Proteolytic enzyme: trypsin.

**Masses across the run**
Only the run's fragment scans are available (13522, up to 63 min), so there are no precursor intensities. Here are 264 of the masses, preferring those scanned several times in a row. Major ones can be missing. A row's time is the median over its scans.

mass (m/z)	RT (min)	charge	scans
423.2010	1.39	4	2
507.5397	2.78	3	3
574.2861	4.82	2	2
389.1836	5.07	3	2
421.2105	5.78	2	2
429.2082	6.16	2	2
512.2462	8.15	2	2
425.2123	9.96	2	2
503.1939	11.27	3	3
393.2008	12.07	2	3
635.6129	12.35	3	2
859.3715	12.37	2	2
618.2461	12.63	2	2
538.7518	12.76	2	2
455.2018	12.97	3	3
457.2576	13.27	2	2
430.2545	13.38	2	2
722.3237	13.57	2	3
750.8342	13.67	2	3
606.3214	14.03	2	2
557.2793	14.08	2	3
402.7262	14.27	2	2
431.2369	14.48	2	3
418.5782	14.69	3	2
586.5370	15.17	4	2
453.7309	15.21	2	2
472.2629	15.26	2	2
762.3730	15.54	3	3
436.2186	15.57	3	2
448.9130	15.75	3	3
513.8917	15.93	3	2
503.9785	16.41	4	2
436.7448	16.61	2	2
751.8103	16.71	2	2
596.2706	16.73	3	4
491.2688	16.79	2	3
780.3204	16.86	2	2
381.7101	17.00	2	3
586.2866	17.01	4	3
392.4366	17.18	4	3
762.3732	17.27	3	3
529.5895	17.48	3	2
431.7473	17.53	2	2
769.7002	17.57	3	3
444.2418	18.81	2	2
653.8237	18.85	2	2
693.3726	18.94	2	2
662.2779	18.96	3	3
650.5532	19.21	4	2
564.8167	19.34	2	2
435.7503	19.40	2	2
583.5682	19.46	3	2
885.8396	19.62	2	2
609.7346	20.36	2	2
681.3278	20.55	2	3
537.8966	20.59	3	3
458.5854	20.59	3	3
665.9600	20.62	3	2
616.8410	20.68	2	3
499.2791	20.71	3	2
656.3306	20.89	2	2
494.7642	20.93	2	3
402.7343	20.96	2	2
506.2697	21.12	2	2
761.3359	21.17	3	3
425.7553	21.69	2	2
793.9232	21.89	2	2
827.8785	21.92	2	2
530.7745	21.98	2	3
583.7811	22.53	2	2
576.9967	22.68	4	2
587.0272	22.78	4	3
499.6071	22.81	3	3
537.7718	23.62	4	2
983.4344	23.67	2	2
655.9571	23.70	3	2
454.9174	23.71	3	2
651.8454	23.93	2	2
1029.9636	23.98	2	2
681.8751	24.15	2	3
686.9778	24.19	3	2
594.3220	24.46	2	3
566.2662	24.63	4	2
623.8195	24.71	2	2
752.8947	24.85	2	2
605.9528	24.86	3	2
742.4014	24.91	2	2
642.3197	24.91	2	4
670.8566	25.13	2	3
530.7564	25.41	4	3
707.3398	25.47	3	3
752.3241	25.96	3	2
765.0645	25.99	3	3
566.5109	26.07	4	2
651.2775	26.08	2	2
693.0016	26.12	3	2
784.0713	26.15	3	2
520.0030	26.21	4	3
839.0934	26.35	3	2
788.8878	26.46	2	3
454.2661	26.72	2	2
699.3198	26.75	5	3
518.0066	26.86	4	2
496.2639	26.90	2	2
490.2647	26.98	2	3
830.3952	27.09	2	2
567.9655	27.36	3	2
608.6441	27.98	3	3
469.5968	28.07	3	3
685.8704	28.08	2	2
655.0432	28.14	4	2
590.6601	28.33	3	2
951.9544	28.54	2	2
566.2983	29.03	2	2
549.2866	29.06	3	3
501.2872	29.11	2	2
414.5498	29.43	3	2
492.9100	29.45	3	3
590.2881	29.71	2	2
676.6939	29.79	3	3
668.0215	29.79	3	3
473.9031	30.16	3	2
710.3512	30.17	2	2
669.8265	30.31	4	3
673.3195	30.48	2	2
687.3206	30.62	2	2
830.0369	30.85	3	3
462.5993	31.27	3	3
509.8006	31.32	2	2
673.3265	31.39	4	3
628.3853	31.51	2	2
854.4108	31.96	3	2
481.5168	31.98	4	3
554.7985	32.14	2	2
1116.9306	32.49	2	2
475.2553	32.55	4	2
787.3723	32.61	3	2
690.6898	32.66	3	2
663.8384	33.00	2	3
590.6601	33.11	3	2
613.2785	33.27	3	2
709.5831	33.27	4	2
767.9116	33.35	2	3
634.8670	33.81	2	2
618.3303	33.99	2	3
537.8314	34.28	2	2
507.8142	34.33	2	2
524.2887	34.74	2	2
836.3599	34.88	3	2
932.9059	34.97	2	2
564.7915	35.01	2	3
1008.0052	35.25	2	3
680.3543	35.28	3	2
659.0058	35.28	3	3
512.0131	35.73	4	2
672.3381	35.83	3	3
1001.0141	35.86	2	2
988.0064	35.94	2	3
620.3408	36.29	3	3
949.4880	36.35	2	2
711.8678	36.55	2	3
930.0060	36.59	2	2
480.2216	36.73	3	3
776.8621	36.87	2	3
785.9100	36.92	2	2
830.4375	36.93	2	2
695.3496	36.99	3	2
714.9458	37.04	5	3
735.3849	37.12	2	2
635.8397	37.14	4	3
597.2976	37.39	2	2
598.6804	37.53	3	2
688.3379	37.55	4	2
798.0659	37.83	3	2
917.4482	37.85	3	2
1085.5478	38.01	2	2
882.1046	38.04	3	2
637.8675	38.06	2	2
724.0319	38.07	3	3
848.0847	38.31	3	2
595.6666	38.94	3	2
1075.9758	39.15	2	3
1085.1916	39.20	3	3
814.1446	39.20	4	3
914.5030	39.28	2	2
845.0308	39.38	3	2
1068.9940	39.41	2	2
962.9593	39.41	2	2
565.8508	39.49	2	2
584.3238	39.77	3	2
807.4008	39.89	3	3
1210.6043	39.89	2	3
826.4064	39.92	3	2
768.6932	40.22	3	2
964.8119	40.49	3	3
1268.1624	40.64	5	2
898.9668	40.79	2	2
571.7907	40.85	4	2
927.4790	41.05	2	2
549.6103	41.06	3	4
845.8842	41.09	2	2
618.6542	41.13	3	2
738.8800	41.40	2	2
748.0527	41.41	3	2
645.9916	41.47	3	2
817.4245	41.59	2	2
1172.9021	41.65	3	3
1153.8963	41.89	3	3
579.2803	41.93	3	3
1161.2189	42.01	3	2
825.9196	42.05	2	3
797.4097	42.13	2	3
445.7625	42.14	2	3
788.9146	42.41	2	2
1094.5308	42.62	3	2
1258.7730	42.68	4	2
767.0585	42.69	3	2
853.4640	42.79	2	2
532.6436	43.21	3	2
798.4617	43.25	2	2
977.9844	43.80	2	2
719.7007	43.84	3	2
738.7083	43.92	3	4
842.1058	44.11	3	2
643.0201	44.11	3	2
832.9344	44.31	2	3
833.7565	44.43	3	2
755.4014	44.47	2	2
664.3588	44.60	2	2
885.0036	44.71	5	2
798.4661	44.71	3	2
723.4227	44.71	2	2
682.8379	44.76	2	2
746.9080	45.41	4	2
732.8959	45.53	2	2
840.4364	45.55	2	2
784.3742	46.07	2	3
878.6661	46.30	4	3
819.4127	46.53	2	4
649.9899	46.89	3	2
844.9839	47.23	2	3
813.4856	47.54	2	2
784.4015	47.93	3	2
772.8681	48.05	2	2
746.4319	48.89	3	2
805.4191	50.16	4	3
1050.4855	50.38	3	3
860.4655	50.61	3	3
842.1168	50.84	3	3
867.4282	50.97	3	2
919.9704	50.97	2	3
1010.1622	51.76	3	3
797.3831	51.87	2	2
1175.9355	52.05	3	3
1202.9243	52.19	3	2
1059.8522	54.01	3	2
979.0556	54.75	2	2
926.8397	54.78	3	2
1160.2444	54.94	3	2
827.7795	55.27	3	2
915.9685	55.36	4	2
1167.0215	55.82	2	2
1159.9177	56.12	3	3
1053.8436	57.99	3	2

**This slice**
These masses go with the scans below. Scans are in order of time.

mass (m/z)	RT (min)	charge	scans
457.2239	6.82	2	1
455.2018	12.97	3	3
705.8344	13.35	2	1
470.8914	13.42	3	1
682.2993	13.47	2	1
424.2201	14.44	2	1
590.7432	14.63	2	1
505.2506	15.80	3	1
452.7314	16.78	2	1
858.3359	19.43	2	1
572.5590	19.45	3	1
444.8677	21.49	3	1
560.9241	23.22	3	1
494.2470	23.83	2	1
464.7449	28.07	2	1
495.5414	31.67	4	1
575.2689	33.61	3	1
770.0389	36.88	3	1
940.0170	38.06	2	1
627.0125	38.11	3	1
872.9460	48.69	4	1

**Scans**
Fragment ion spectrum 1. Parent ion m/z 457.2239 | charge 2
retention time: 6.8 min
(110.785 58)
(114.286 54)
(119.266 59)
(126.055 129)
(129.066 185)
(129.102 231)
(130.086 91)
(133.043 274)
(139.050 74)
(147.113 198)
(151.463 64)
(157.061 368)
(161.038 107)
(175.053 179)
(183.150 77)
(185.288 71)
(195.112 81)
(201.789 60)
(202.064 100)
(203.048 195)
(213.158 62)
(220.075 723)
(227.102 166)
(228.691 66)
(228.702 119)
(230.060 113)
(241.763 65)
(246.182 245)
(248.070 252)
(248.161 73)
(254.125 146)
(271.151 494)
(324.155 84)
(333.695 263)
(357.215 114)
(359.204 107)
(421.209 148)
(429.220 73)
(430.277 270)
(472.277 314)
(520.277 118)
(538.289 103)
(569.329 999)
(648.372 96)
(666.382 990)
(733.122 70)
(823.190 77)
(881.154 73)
Putative peptide: C[Carbamidomethyl]SPPPEVK
Probability correct: 0.99
Ions assigned:
y5	569.33
y6	666.38
a2	220.08
y4	472.28
a1	133.04
y6++	333.70
b2	248.07
y2	246.18
y1-H2O	129.10
y1	147.11
int. PE	227.10
int. PPPE	421.21
int. PPPEV	520.28
y3-H2O	357.22
b2-H2O	230.06
y6-H2O	648.37
y1-NH3	130.09
int. PPE	324.16
int. PP	195.11

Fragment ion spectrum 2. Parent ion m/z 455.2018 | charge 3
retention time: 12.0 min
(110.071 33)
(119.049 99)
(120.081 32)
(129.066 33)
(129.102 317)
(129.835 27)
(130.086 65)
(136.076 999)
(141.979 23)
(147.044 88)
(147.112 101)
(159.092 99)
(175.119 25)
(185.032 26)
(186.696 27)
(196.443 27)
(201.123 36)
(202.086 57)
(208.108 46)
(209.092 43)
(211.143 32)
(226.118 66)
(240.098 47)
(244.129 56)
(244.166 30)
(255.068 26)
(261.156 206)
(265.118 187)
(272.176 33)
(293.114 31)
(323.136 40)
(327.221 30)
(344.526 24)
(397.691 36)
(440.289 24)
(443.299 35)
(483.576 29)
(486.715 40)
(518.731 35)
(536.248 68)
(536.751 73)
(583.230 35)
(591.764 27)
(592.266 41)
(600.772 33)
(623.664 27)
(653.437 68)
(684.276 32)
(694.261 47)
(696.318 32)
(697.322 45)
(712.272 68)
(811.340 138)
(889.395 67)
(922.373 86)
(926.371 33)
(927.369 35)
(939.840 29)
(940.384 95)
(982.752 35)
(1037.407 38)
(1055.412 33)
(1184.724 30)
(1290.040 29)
Putative peptide: YEVEH[Carbamidomethyl]C[Carbamidomethyl]LDNK
Probability correct: 0.40
Also possible: YEVEHC[Carbamidomethyl]LD[Carbamidomethyl]NK (confidence 0.20); YEVE[Carbamidomethyl]HC[Carbamidomethyl]LDNK (confidence 0.15)
The peaks do not settle the modification site.
Ions assigned (top candidate):
Imm-Y	136.08
y1-H2O	129.10
y2	261.16
a2	265.12
y1	147.11
y8++ isotope	536.75
y8++	536.25
y1-NH3	130.09
y2-NH3	244.13
y7++	486.72
int. VEH[Carbamidomethyl]C[Carbamidomethyl]	583.23
Imm-H	110.07
y9++	600.77
b2	293.11
y9-H2O++	591.76

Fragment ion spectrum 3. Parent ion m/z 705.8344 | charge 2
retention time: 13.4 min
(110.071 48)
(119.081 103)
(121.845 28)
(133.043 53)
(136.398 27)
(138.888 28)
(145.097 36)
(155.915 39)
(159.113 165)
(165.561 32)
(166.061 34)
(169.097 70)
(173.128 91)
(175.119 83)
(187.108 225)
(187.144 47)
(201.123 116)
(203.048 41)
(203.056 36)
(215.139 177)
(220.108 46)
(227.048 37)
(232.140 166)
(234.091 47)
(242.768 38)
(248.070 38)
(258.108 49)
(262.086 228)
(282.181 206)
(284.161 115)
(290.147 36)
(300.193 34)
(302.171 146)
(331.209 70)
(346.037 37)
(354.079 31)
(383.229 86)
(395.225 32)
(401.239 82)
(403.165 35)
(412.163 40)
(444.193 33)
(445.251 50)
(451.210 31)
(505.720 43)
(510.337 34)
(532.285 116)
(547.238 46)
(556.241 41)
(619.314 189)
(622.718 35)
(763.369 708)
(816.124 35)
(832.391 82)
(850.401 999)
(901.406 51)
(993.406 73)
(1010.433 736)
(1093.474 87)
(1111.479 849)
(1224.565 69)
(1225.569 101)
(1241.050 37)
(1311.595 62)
Putative peptide: VSITC[Carbamidomethyl]SGSSSNVGR
Probability correct: 0.99
Ions assigned:
y9	850.40
y11	1111.48
y10	1010.43
y8	763.37
int. TC[Carbamidomethyl]	262.09
b2	187.11
b3-H2O	282.18
y6	619.31
int. IT	215.14
y2	232.14
a2	159.11
int. SIT	302.17
int. SI	201.12
y5	532.29
int. SIT-H2O	284.16
y12 isotope	1225.57
int. SI-CO	173.13
y11-H2O	1093.47
b4-H2O	383.23
y1	175.12
b4	401.24
y9-H2O	832.39
y10-NH3	993.41
y3	331.21
b2-H2O	169.10
y12	1224.57
y13	1311.60
Imm-C(cam)	133.04
y4	445.25
int. IT-CO	187.14
int. TC[Carbamidomethyl]-CO	234.09
y11-H2O++	547.24
y10++	505.72
y11++	556.24
int. C[Carbamidomethyl]S	248.07
b3	300.19

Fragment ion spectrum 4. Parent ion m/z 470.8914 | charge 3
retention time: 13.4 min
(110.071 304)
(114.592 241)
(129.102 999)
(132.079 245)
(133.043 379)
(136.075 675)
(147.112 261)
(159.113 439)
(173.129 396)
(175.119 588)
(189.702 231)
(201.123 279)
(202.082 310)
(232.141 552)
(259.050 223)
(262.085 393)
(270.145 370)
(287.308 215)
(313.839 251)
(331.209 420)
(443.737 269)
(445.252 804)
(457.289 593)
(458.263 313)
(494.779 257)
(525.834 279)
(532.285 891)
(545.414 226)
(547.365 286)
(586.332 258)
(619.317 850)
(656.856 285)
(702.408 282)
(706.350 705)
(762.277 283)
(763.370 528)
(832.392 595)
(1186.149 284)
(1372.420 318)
Same neutral mass as scan 3, at another charge and at about the same time. The peaks in common include that scan's y1, y2, y3, y4, y5, y6 and y8.
Putative peptide: VSITC[Carbamidomethyl]SGSSSNVGR
Probability correct: 0.99
Ions assigned:
y5	532.29
y6	619.32
y4	445.25
y7	706.35
y9-H2O	832.39
y1	175.12
y2	232.14
y8	763.37
a2	159.11
y3	331.21
Imm-C(cam)	133.04

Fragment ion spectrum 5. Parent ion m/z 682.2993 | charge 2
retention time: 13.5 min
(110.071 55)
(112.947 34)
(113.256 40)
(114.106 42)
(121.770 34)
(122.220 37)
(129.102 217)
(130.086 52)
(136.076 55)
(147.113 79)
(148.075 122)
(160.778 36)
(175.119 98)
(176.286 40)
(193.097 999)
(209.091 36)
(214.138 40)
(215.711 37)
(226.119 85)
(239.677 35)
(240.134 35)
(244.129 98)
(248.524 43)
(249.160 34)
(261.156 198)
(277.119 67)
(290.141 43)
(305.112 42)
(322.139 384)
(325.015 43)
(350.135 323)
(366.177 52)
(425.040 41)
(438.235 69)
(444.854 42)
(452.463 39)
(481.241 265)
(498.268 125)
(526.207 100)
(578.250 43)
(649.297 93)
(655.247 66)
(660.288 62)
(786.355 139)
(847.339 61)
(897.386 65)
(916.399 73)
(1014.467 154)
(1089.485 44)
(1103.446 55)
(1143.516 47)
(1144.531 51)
Putative peptide: [Carbamidomethyl]-YEVEHC[Carbamidomethyl]LDNK
Probability correct: 0.85
Ions assigned:
a1	193.10
a2	322.14
b2	350.14
y1-H2O	129.10
y2	261.16
y8	1014.47
y6	786.36
int. VEHC[Carbamidomethyl]	526.21
y2-NH3	244.13
y5	649.30
y1	147.11
y7-H2O	897.39
b8	1103.45
Imm-H	110.07
Imm-Y	136.08
y1-NH3	130.09
int. VEH	366.18
y9	1143.52
b4	578.25

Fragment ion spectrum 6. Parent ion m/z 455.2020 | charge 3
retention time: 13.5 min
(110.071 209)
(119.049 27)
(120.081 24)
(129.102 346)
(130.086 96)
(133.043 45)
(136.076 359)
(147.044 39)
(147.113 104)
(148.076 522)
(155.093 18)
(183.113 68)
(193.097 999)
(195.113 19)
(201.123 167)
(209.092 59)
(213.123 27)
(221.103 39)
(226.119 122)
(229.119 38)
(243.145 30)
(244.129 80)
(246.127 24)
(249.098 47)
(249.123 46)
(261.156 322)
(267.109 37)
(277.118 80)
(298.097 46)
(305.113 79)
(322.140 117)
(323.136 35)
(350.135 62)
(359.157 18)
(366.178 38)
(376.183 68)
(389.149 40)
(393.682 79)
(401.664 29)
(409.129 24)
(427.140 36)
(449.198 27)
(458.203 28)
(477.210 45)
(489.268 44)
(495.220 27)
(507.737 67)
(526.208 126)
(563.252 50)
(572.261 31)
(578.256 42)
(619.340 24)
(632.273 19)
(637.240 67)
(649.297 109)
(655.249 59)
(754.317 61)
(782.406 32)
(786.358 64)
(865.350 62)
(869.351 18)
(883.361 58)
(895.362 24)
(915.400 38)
The same neutral mass as scan 5, at another charge and at about the same time. Recurring here: that scan's b2, y1, y2, y5 and y6.
Putative peptide: [Carbamidomethyl]-YEVEHC[Carbamidomethyl]LDNK
Probability correct: 0.85
Also possible: YE[Carbamidomethyl]VEHC[Carbamidomethyl]LDNK (confidence 0.05)
The peaks do not settle the modification site.
Ions assigned (top candidate):
a1	193.10
Imm-Y	136.08
y1-H2O	129.10
y2	261.16
Imm-H	110.07
int. EV-CO	201.12
int. VEHC[Carbamidomethyl]	526.21
a2	322.14
y5	649.30
y1	147.11
y1-NH3	130.09
y2-NH3	244.13
y6++	393.68
y3	376.18
y8++	507.74
y6	786.36
b2	350.14
y9-H2O++	563.25
int. EH-H2O	249.10
int. HC[Carbamidomethyl]	298.10
Imm-C(cam)	133.04
y4	489.27
int. C[Carbamidomethyl]LD	389.15
y7	915.40
int. EV	229.12
int. VEH	366.18
int. EH	267.11
int. EHC[Carbamidomethyl]	427.14
y9++	572.26
y2-H2O	243.15
y7++	458.20
int. EVEH	495.22
int. EHC[Carbamidomethyl]-H2O	409.13
y5-NH3	632.27
y3-NH3	359.16

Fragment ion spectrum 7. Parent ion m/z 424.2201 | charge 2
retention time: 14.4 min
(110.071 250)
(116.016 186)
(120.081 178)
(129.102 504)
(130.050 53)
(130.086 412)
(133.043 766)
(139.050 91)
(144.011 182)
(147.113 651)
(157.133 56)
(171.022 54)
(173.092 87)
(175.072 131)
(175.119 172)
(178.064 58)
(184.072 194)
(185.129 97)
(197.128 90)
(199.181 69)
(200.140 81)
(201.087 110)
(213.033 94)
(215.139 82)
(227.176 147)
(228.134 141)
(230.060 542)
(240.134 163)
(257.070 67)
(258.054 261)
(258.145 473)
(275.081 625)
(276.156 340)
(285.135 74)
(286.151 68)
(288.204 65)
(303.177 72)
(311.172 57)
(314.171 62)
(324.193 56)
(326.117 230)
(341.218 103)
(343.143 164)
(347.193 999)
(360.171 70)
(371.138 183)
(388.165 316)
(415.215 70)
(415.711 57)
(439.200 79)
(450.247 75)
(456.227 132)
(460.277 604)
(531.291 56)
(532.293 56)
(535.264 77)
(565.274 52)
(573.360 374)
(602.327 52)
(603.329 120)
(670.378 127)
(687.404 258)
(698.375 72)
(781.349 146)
Putative peptide: C[Carbamidomethyl]NLLAEK
Probability correct: 0.99
Ions assigned:
y3	347.19
a1	133.04
y1	147.11
b2	275.08
y4	460.28
y1-H2O	129.10
y2-H2O	258.15
y1-NH3	130.09
y5	573.36
y2	276.16
b3	388.17
b2-NH3	258.05
y6	687.40
b3-NH3	371.14
int. LL	227.18
int. NL	228.13
y6-NH3	670.38
int. AE	201.09
int. NLL	341.22
int. LA	185.13
int. AE-CO	173.09
int. NL-CO	200.14
a3	360.17
p-H2O++	415.22
int. LL-CO	199.18
b2-H2O	257.07
int. LAE	314.17
p-NH3++	415.71
int. LA-CO	157.13

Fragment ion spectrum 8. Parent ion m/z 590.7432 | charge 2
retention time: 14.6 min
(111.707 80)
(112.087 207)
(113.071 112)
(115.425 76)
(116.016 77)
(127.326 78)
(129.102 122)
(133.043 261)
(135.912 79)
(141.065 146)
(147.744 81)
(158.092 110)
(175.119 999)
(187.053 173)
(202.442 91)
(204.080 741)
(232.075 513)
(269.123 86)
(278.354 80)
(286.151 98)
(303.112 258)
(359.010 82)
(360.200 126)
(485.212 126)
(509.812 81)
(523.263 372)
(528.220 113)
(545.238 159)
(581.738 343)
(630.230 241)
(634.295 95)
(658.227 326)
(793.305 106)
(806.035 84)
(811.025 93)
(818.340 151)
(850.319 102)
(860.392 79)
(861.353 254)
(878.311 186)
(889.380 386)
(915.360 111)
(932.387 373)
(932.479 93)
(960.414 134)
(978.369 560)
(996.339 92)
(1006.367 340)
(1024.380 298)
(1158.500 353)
Putative peptide: C[Carbamidomethyl]AAGFEYGQR plus a sodium ion in place of a proton (+21.982 Da), site not determined
Probability correct: 0.90
Ions assigned:
y1	175.12
a2	204.08
a9	978.37
b2	232.08
y8-NH3	932.39
y4	523.26
p-H2O++	581.74
b9	1006.37
b6	658.23
a1	133.04
b3	303.11
y7-NH3	861.35
a6	630.23
Imm-R-NH3	112.09
b8	878.31
y3	360.20
y1-NH3	158.09
a8	850.32
y2-NH3	286.15

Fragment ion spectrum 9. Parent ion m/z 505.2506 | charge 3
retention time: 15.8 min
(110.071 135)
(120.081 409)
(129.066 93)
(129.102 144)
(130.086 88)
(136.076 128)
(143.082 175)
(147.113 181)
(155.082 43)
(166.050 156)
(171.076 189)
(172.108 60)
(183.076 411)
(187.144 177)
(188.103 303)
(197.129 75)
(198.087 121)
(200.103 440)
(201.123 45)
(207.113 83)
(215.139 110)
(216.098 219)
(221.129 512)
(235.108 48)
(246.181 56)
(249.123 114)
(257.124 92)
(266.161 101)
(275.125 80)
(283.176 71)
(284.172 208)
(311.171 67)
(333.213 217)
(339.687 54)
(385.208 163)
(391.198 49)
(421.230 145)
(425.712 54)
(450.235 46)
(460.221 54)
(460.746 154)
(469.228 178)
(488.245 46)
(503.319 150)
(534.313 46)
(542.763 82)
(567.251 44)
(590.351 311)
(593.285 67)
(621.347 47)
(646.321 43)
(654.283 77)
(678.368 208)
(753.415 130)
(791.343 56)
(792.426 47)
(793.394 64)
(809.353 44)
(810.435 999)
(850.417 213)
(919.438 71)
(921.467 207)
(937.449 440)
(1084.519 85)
Putative peptide: NTLTFSGDGSLHHK
Probability correct: 0.99
Ions assigned:
y9	937.45
Imm-F	120.08
a2	188.10
b2	216.10
y8	850.42
y2	284.17
y6	678.37
y1	147.11
y9++	469.23
y3	421.23
y1-H2O	129.10
Imm-H	110.07
b2-H2O	198.09
y2-H2O	266.16
y1-NH3	130.09
y10	1084.52
y10++	542.76
y9-H2O	919.44
y11++	593.29
y7	793.39
y9-H2O++	460.22
y6++	339.69
y8++	425.71
y5	621.35
y4	534.31
b6-H2O	646.32
Probable co-eluting peptide: AQGYSGLSVK [z=2] - b2 200.10, y2 246.18, b3 257.12, y3 333.21, y5 503.32, y6 590.35, y7 753.42, y8 810.44

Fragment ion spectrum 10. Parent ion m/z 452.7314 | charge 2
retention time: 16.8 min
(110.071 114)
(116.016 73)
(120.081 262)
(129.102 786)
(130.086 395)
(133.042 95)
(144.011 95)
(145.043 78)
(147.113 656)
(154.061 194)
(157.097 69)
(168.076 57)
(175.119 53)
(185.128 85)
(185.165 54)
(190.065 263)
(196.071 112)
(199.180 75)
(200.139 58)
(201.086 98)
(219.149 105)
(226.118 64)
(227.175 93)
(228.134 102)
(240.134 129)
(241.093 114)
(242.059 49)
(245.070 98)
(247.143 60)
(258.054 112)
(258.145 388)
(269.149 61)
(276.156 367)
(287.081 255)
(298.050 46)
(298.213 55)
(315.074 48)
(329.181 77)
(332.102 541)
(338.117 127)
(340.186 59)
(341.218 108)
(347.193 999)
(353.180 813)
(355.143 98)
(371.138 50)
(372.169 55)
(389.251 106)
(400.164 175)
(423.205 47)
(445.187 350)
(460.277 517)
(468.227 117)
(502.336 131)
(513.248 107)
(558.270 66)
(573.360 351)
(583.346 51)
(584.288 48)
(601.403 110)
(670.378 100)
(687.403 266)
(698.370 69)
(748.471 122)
Against scan 7, this peptide measures about 57.02 Da heavier. The peaks in common include that scan's y1, y2, y3, y4, y5 and y6. Shifted by that mass: scan 7's b2 to 332.10, b3 to 445.19.
Putative peptide: [Carbamidomethyl]-C[Carbamidomethyl]NLLAEK
Probability correct: 0.90
Ions assigned:
y3	347.19
y1-H2O	129.10
y1	147.11
b2	332.10
y4	460.28
y1-NH3	130.09
y2-H2O	258.15
y2	276.16
y5	573.36
b3	445.19
y6	687.40
a1	190.07
int. NLL	341.22
int. NL	228.13
y6-NH3	670.38
int. AE	201.09
Imm-C(cam)	133.04
int. LL	227.18
int. LA	185.13
y3-H2O	329.18
int. LL-CO	199.18
b4	558.27
int. NL-CO	200.14
int. LLA	298.21
b2-NH3	315.07

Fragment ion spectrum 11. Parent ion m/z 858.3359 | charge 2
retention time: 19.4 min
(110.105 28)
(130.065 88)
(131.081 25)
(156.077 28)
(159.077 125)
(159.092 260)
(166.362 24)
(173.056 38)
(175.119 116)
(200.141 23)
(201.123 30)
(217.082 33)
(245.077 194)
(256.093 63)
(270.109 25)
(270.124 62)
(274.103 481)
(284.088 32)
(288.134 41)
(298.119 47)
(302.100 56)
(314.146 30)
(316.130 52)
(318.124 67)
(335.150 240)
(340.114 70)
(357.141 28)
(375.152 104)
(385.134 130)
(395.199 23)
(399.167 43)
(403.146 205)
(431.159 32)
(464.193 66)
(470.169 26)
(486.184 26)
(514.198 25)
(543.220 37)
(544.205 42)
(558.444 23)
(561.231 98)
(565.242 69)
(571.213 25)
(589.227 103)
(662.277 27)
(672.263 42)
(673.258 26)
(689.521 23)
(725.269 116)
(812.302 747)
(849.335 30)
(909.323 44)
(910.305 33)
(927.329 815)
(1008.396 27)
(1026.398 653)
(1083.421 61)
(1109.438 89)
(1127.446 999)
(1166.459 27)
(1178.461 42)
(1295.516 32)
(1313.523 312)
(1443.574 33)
Putative peptide: TGDEWTVDSC[Carbamidomethyl]TEC[Carbamidomethyl]R
Probability correct: 0.99
Ions assigned:
y9	1127.45
y7	927.33
y6	812.30
y8	1026.40
b3	274.10
y10	1313.52
Imm-W	159.09
y2	335.15
b4	403.15
int. DE	245.08
b4-H2O	385.13
b2	159.08
y1	175.12
y5	725.27
a4	375.15
b5	589.23
a5	561.23
y9-H2O	1109.44
y4	565.24
y2-NH3	318.12
y3	464.19
b3-H2O	256.09
int. WT-H2O	270.12
int. GDE	302.10
int. EW	316.13
int. EW-H2O	298.12
y7-H2O	909.32
b6-H2O	672.26
int. WT	288.13
int. GD	173.06
int. DE-CO	217.08
y7-NH3	910.31
y10-H2O	1295.52
int. DEW	431.16
int. GDE-H2O	284.09
p-H2O++	849.34
int. TV	201.12
y8-H2O	1008.40
b5-H2O	571.21
a2	131.08

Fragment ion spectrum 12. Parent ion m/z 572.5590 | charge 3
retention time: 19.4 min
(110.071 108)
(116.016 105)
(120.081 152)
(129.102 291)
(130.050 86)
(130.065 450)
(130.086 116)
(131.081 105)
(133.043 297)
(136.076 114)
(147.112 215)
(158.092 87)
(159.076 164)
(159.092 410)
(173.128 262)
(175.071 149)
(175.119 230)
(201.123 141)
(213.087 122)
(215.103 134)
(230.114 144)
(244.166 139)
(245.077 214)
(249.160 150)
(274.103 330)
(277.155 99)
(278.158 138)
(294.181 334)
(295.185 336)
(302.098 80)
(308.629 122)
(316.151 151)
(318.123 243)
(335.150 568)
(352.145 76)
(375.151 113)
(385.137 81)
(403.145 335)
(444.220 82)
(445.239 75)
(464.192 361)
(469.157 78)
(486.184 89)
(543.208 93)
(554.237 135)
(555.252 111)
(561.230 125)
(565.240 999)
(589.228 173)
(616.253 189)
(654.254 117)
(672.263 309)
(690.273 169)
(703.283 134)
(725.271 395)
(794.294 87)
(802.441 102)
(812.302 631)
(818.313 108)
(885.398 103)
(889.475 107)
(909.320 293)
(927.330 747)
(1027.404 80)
Same neutral mass as scan 11, in a different charge state and at about the same time. Recurring here: scan 11's b5, y1, y2, y3, y4, y5, y6 and y7.
Putative peptide: TGDEWTVDSC[Carbamidomethyl]TEC[Carbamidomethyl]R
Probability correct: 0.99
Ions assigned:
y4	565.24
y7	927.33
y6	812.30
y2	335.15
Imm-W	159.09
y5	725.27
y3	464.19
b4	403.15
b3	274.10
b6-H2O	672.26
Imm-C(cam)	133.04
y7-H2O	909.32
int. TV-CO	173.13
y2-NH3	318.12
y1	175.12
int. DE	245.08
b5	589.23
b6	690.27
b2	159.08
int. TVD	316.15
int. TV	201.12
int. VD	215.10
a5	561.23
a4	375.15
a2	131.08
y6-H2O	794.29
y1-NH3	158.09
b4-H2O	385.14
int. GDE	302.10

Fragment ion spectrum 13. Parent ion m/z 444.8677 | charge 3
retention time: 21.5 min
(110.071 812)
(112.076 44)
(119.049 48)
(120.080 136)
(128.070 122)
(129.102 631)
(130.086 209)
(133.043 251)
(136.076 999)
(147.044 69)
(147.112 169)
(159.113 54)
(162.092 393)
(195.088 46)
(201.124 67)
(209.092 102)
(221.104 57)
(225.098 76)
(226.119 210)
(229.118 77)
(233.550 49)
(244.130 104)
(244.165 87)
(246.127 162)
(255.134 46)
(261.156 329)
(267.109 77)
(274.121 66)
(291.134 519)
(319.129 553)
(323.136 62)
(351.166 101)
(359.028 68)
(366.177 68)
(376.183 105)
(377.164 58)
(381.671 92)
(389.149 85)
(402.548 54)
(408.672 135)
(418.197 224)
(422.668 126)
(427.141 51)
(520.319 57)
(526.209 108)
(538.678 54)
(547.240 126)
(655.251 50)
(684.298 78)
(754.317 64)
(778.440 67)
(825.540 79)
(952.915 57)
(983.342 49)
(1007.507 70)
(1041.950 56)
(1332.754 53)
Relative to scan 5, the neutral mass is about 31.00 Da lighter. Recurring here: that scan's y1 and y2. Shifted by that mass: scan 5's b2 to 319.13, b4 to 547.24.
Putative peptide: [Delta:H(2)C(2)]-YEVEHC[Carbamidomethyl]LDNK
Probability correct: 0.90
Ions assigned:
Imm-Y	136.08
Imm-H	110.07
y1-H2O	129.10
b2	319.13
a2	291.13
a1	162.09
y2	261.16
Imm-C(cam)	133.04
b3	418.20
y1-NH3	130.09
y1	147.11
int. C[Carbamidomethyl]L-CO	246.13
b6++	422.67
b4	547.24
int. VEHC[Carbamidomethyl]	526.21
y3	376.18
y2-NH3	244.13
int. C[Carbamidomethyl]LD	389.15
b5	684.30
int. EH	267.11
int. EV	229.12
int. VEH	366.18
int. EV-CO	201.12
int. C[Carbamidomethyl]L	274.12
int. EHC[Carbamidomethyl]	427.14

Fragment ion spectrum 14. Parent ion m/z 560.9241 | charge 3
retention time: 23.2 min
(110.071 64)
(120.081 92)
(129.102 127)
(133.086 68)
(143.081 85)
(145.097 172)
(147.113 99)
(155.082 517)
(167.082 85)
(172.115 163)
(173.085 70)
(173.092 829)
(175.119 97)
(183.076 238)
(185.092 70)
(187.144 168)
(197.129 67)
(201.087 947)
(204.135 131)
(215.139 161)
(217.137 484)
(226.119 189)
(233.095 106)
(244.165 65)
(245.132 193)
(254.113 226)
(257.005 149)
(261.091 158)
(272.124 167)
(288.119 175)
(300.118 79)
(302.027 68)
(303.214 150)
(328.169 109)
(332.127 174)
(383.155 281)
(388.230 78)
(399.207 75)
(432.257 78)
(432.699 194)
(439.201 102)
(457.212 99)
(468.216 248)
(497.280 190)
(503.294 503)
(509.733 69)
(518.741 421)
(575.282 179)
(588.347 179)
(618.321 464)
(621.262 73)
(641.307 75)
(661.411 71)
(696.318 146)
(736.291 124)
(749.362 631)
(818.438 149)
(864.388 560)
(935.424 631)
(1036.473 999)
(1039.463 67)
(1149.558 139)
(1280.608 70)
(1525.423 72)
Putative peptide: EAAEMLTADMDAERK
Probability correct: 0.99
Ions assigned:
y9	1036.47
b2	201.09
a2	173.09
y6	749.36
y8	935.42
y7	864.39
y4	503.29
int. ML-CO	217.14
y5	618.32
y9++	518.74
b4-H2O	383.16
y8++	468.22
b2-H2O	183.08
b3-H2O	254.11
y7++	432.70
int. ML	245.13
y10++	575.28
int. TAD	288.12
int. AEM	332.13
int. LT-CO	187.14
b3	272.12
int. LT	215.14
int. EM	261.09
y2	303.21
y12-H2O++	696.32
y10	1149.56
y1-H2O	129.10
int. EM-CO	233.10
y1	147.11
int. AA	143.08
y3	432.26
y11	1280.61
y9-H2O++	509.73
int. LT-H2O	197.13

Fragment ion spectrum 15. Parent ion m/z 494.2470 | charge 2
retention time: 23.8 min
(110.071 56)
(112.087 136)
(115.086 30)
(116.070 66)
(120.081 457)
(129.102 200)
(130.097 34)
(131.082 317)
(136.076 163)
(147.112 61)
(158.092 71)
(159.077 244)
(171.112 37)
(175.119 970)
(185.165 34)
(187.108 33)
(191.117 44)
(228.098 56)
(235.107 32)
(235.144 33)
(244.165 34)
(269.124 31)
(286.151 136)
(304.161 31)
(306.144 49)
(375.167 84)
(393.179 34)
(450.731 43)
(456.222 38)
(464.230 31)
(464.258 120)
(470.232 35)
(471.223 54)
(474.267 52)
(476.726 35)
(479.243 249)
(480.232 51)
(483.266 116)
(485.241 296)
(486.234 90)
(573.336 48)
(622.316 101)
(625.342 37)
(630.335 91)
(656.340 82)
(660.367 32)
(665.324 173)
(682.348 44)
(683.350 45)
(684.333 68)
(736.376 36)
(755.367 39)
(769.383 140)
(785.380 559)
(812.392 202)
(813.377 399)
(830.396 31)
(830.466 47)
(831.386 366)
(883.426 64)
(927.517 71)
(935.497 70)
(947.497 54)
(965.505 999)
Putative peptide: no reliable match

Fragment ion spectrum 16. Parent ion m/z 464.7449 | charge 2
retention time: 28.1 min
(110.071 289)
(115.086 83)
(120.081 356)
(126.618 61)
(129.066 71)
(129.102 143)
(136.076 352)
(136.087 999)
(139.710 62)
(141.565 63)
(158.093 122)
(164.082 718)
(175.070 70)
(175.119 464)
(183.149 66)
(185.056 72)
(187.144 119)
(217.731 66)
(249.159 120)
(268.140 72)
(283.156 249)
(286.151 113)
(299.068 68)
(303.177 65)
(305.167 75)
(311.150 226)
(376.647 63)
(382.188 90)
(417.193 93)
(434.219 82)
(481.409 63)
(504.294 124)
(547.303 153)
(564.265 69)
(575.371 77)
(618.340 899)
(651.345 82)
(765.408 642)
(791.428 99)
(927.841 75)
Putative peptide: [Delta:H(2)C(2)]-HFALMQR
Probability correct: 0.90
Ions assigned:
a1	136.09
y5	618.34
b1	164.08
y6	765.41
y1	175.12
Imm-F	120.08
Imm-H	110.07
a2	283.16
b2	311.15
y4	547.30
y1-NH3	158.09
y2-NH3	286.15
y3-NH3	417.19
b3	382.19
y3	434.22
y2	303.18

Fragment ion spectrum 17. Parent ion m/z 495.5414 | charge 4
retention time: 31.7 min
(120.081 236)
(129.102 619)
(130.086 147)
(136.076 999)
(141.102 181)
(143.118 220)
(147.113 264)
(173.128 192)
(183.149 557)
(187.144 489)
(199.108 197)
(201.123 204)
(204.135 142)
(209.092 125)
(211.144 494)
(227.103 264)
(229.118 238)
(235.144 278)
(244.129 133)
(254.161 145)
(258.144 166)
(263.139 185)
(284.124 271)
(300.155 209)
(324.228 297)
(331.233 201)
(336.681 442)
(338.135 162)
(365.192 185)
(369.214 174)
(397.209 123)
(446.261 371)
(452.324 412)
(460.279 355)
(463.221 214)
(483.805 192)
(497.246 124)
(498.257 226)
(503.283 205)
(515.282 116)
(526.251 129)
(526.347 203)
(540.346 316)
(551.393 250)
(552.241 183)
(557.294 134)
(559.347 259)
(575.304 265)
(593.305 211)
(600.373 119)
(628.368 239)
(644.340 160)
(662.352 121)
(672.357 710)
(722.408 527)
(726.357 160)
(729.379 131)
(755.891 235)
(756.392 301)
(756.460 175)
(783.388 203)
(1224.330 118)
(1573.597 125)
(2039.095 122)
Putative peptide: [Carbamidomethyl]-KDTIIKPLLVEPEGLEK
Probability correct: 0.30
Also possible: KD[Carbamidomethyl]TIIKPLLVEPEGLEK (confidence 0.25); K[Carbamidomethyl]DTIIKPLLVEPEGLEK (confidence 0.10)
The peaks do not settle the modification site.
Ions assigned (top candidate):
y6	672.36
y1-H2O	129.10
y6++	336.68
int. IIKP	452.32
y4	446.26
b9++	540.35
int. PLL	324.23
b2-NH3	284.12
y5	575.30
y1	147.11
b5	628.37
b4-NH3	498.26
int. EGL	300.16
y7-H2O	783.39
b8++	483.81
b6	756.46
b4++	258.14
y1-NH3	130.09
y5-H2O	557.29
int. PEGLE	526.25
int. PEGL	397.21
a5	600.37
b4	515.28

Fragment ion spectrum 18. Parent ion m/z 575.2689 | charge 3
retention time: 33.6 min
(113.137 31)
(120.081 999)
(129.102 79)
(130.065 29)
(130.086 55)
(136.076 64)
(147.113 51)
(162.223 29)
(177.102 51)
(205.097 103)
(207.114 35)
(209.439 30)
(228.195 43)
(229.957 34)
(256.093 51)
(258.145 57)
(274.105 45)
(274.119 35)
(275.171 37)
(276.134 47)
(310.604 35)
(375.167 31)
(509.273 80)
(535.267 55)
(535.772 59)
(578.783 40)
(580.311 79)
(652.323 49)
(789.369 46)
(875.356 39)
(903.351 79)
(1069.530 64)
Putative peptide: FGSEFSPELQASFQK and a sodium ion in place of a proton (+21.982 Da), position not fixed by the fragments
Probability correct: 0.90
Ions assigned:
Imm-F	120.08
b2	205.10
y4	509.27
y5	580.31
b8	903.35
y1-H2O	129.10
y9	1069.53
y9++ isotope	535.77
y2-NH3	258.15
y1-NH3	130.09
y9++	535.27
y1	147.11
int. GSE-H2O	256.09
a2	177.10
y11++	652.32
int. FQ	276.13
int. GSE	274.11
y10++	578.78
a8	875.36
y2	275.17
b3-H2O	274.12

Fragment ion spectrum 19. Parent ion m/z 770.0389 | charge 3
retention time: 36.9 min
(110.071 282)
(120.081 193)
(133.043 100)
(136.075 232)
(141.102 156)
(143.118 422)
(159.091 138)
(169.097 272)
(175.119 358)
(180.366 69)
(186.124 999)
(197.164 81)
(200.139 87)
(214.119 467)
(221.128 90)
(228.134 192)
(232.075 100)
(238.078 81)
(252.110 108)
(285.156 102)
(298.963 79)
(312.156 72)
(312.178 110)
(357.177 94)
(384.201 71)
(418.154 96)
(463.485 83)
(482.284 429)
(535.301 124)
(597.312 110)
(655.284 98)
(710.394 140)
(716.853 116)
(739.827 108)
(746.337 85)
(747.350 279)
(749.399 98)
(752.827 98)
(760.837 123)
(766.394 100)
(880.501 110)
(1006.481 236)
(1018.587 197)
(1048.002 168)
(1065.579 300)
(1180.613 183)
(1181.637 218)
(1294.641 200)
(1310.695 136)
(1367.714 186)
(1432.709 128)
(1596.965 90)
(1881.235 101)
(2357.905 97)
Putative peptide: NVAC[Carbamidomethyl]WFVHNN[Deamidated]GQGLIDGIHR
Probability correct: 0.98
Ions assigned:
a2	186.12
b2	214.12
y4	482.28
y1	175.12
y10	1065.58
Imm-H	110.07
y12	1294.64
Imm-F	120.08
y11	1180.61
y18++	1048.00
y6	710.39
Imm-W	159.09
y5	597.31
y8	880.50
y2	312.18
int. HN	252.11
b3	285.16
int. AC[Carbamidomethyl]	232.08
Imm-C(cam)	133.04
int. AC[Carbamidomethyl]W	418.15
int. FVH	384.20

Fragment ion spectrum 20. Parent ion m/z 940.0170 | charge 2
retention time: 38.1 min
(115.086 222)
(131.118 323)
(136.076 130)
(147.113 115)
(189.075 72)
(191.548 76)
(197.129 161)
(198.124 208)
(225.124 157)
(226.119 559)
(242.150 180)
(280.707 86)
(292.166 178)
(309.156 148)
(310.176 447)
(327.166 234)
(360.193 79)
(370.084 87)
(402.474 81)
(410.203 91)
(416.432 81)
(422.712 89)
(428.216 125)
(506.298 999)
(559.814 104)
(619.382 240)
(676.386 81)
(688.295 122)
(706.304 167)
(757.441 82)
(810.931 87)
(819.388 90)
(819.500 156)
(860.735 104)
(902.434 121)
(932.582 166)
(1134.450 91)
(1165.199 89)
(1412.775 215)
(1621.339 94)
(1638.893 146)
Putative peptide: LQPQTTYDITVLPVYK
Probability correct: 0.99
Ions assigned:
y4	506.30
int. QP	226.12
y2	310.18
y5	619.38
int. PQT	327.17
y12	1412.78
int. QP-CO	198.12
b2	242.15
y2-H2O	292.17
int. PQTTYD	706.30
y8	932.58
int. PV	197.13
b2-NH3	225.12
y7	819.50
int. PQT-H2O	309.16
Imm-Y	136.08
int. PQTT	428.22
y1	147.11
y14-NH3++	810.93
int. PVY	360.19

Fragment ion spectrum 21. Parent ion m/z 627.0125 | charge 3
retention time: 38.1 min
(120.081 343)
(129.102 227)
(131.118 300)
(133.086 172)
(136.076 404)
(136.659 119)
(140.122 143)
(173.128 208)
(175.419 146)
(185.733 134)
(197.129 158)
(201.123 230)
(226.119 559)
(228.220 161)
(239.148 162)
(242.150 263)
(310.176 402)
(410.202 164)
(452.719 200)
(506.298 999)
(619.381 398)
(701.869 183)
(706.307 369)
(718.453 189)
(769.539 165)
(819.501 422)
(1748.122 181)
The same neutral mass as scan 20, in a different charge state and at about the same time. Shared peaks include scan 20's b2, y2, y4, y5 and y7.
Putative peptide: LQPQTTYDITVLPVYK
Probability correct: 0.90
Ions assigned:
y4	506.30
int. QP	226.12
y7	819.50
Imm-Y	136.08
y2	310.18
y5	619.38
int. PQTTYD	706.31
b2	242.15
int. TV	201.12
y1-H2O	129.10
int. TV-CO	173.13
y6	718.45
int. PV	197.13

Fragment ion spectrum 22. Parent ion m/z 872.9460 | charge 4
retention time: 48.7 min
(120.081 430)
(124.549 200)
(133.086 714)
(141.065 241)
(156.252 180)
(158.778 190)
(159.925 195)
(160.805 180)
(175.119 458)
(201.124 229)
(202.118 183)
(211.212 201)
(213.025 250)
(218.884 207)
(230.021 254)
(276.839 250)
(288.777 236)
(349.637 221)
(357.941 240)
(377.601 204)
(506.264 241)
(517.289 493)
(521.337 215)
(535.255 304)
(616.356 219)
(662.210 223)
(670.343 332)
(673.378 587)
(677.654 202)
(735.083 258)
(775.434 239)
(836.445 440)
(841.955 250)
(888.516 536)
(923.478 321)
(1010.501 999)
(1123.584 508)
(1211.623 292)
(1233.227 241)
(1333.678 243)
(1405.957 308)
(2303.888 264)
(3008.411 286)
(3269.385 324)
Putative peptide: ESGPSLVKPSQTLSLTC[Carbamidomethyl]TVSGFSLSSYGVGWVR with an M+2 precursor
Probability correct: 0.90
Ions assigned:
y9	1010.50
y6	673.38
y10	1123.58
y4	517.29
y1	175.12
y7	836.45
Imm-F	120.08
b7	670.34
y8	923.48
b12	1211.62
y5	616.36

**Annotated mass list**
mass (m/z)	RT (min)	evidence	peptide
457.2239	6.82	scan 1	C[Carbamidomethyl]SPPPEVK
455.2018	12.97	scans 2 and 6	[Carbamidomethyl]-YEVEHC[Carbamidomethyl]LDNK (site uncertain)
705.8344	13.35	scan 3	VSITC[Carbamidomethyl]SGSSSNVGR
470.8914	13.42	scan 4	VSITC[Carbamidomethyl]SGSSSNVGR
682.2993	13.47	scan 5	[Carbamidomethyl]-YEVEHC[Carbamidomethyl]LDNK
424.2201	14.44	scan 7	C[Carbamidomethyl]NLLAEK
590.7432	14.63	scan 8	C[Carbamidomethyl]AAGFEYGQR with a sodium ion in place of a proton (+21.982 Da); the site is not settled
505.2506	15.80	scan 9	NTLTFSGDGSLHHK
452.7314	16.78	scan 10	[Carbamidomethyl]-C[Carbamidomethyl]NLLAEK
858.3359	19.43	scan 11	TGDEWTVDSC[Carbamidomethyl]TEC[Carbamidomethyl]R
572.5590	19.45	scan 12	TGDEWTVDSC[Carbamidomethyl]TEC[Carbamidomethyl]R
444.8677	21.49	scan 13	[Delta:H(2)C(2)]-YEVEHC[Carbamidomethyl]LDNK
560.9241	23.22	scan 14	EAAEMLTADMDAERK
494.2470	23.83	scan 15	not assigned
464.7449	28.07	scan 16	[Delta:H(2)C(2)]-HFALMQR
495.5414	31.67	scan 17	[Carbamidomethyl]-KDTIIKPLLVEPEGLEK (only a guess)
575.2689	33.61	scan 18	FGSEFSPELQASFQK with a sodium ion in place of a proton (+21.982 Da); the site is not settled
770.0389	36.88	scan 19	NVAC[Carbamidomethyl]WFVHNN[Deamidated]GQGLIDGIHR
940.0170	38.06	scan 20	LQPQTTYDITVLPVYK
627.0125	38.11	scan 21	LQPQTTYDITVLPVYK
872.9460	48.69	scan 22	ESGPSLVKPSQTLSLTC[Carbamidomethyl]TVSGFSLSSYGVGWVR with an M+2 precursor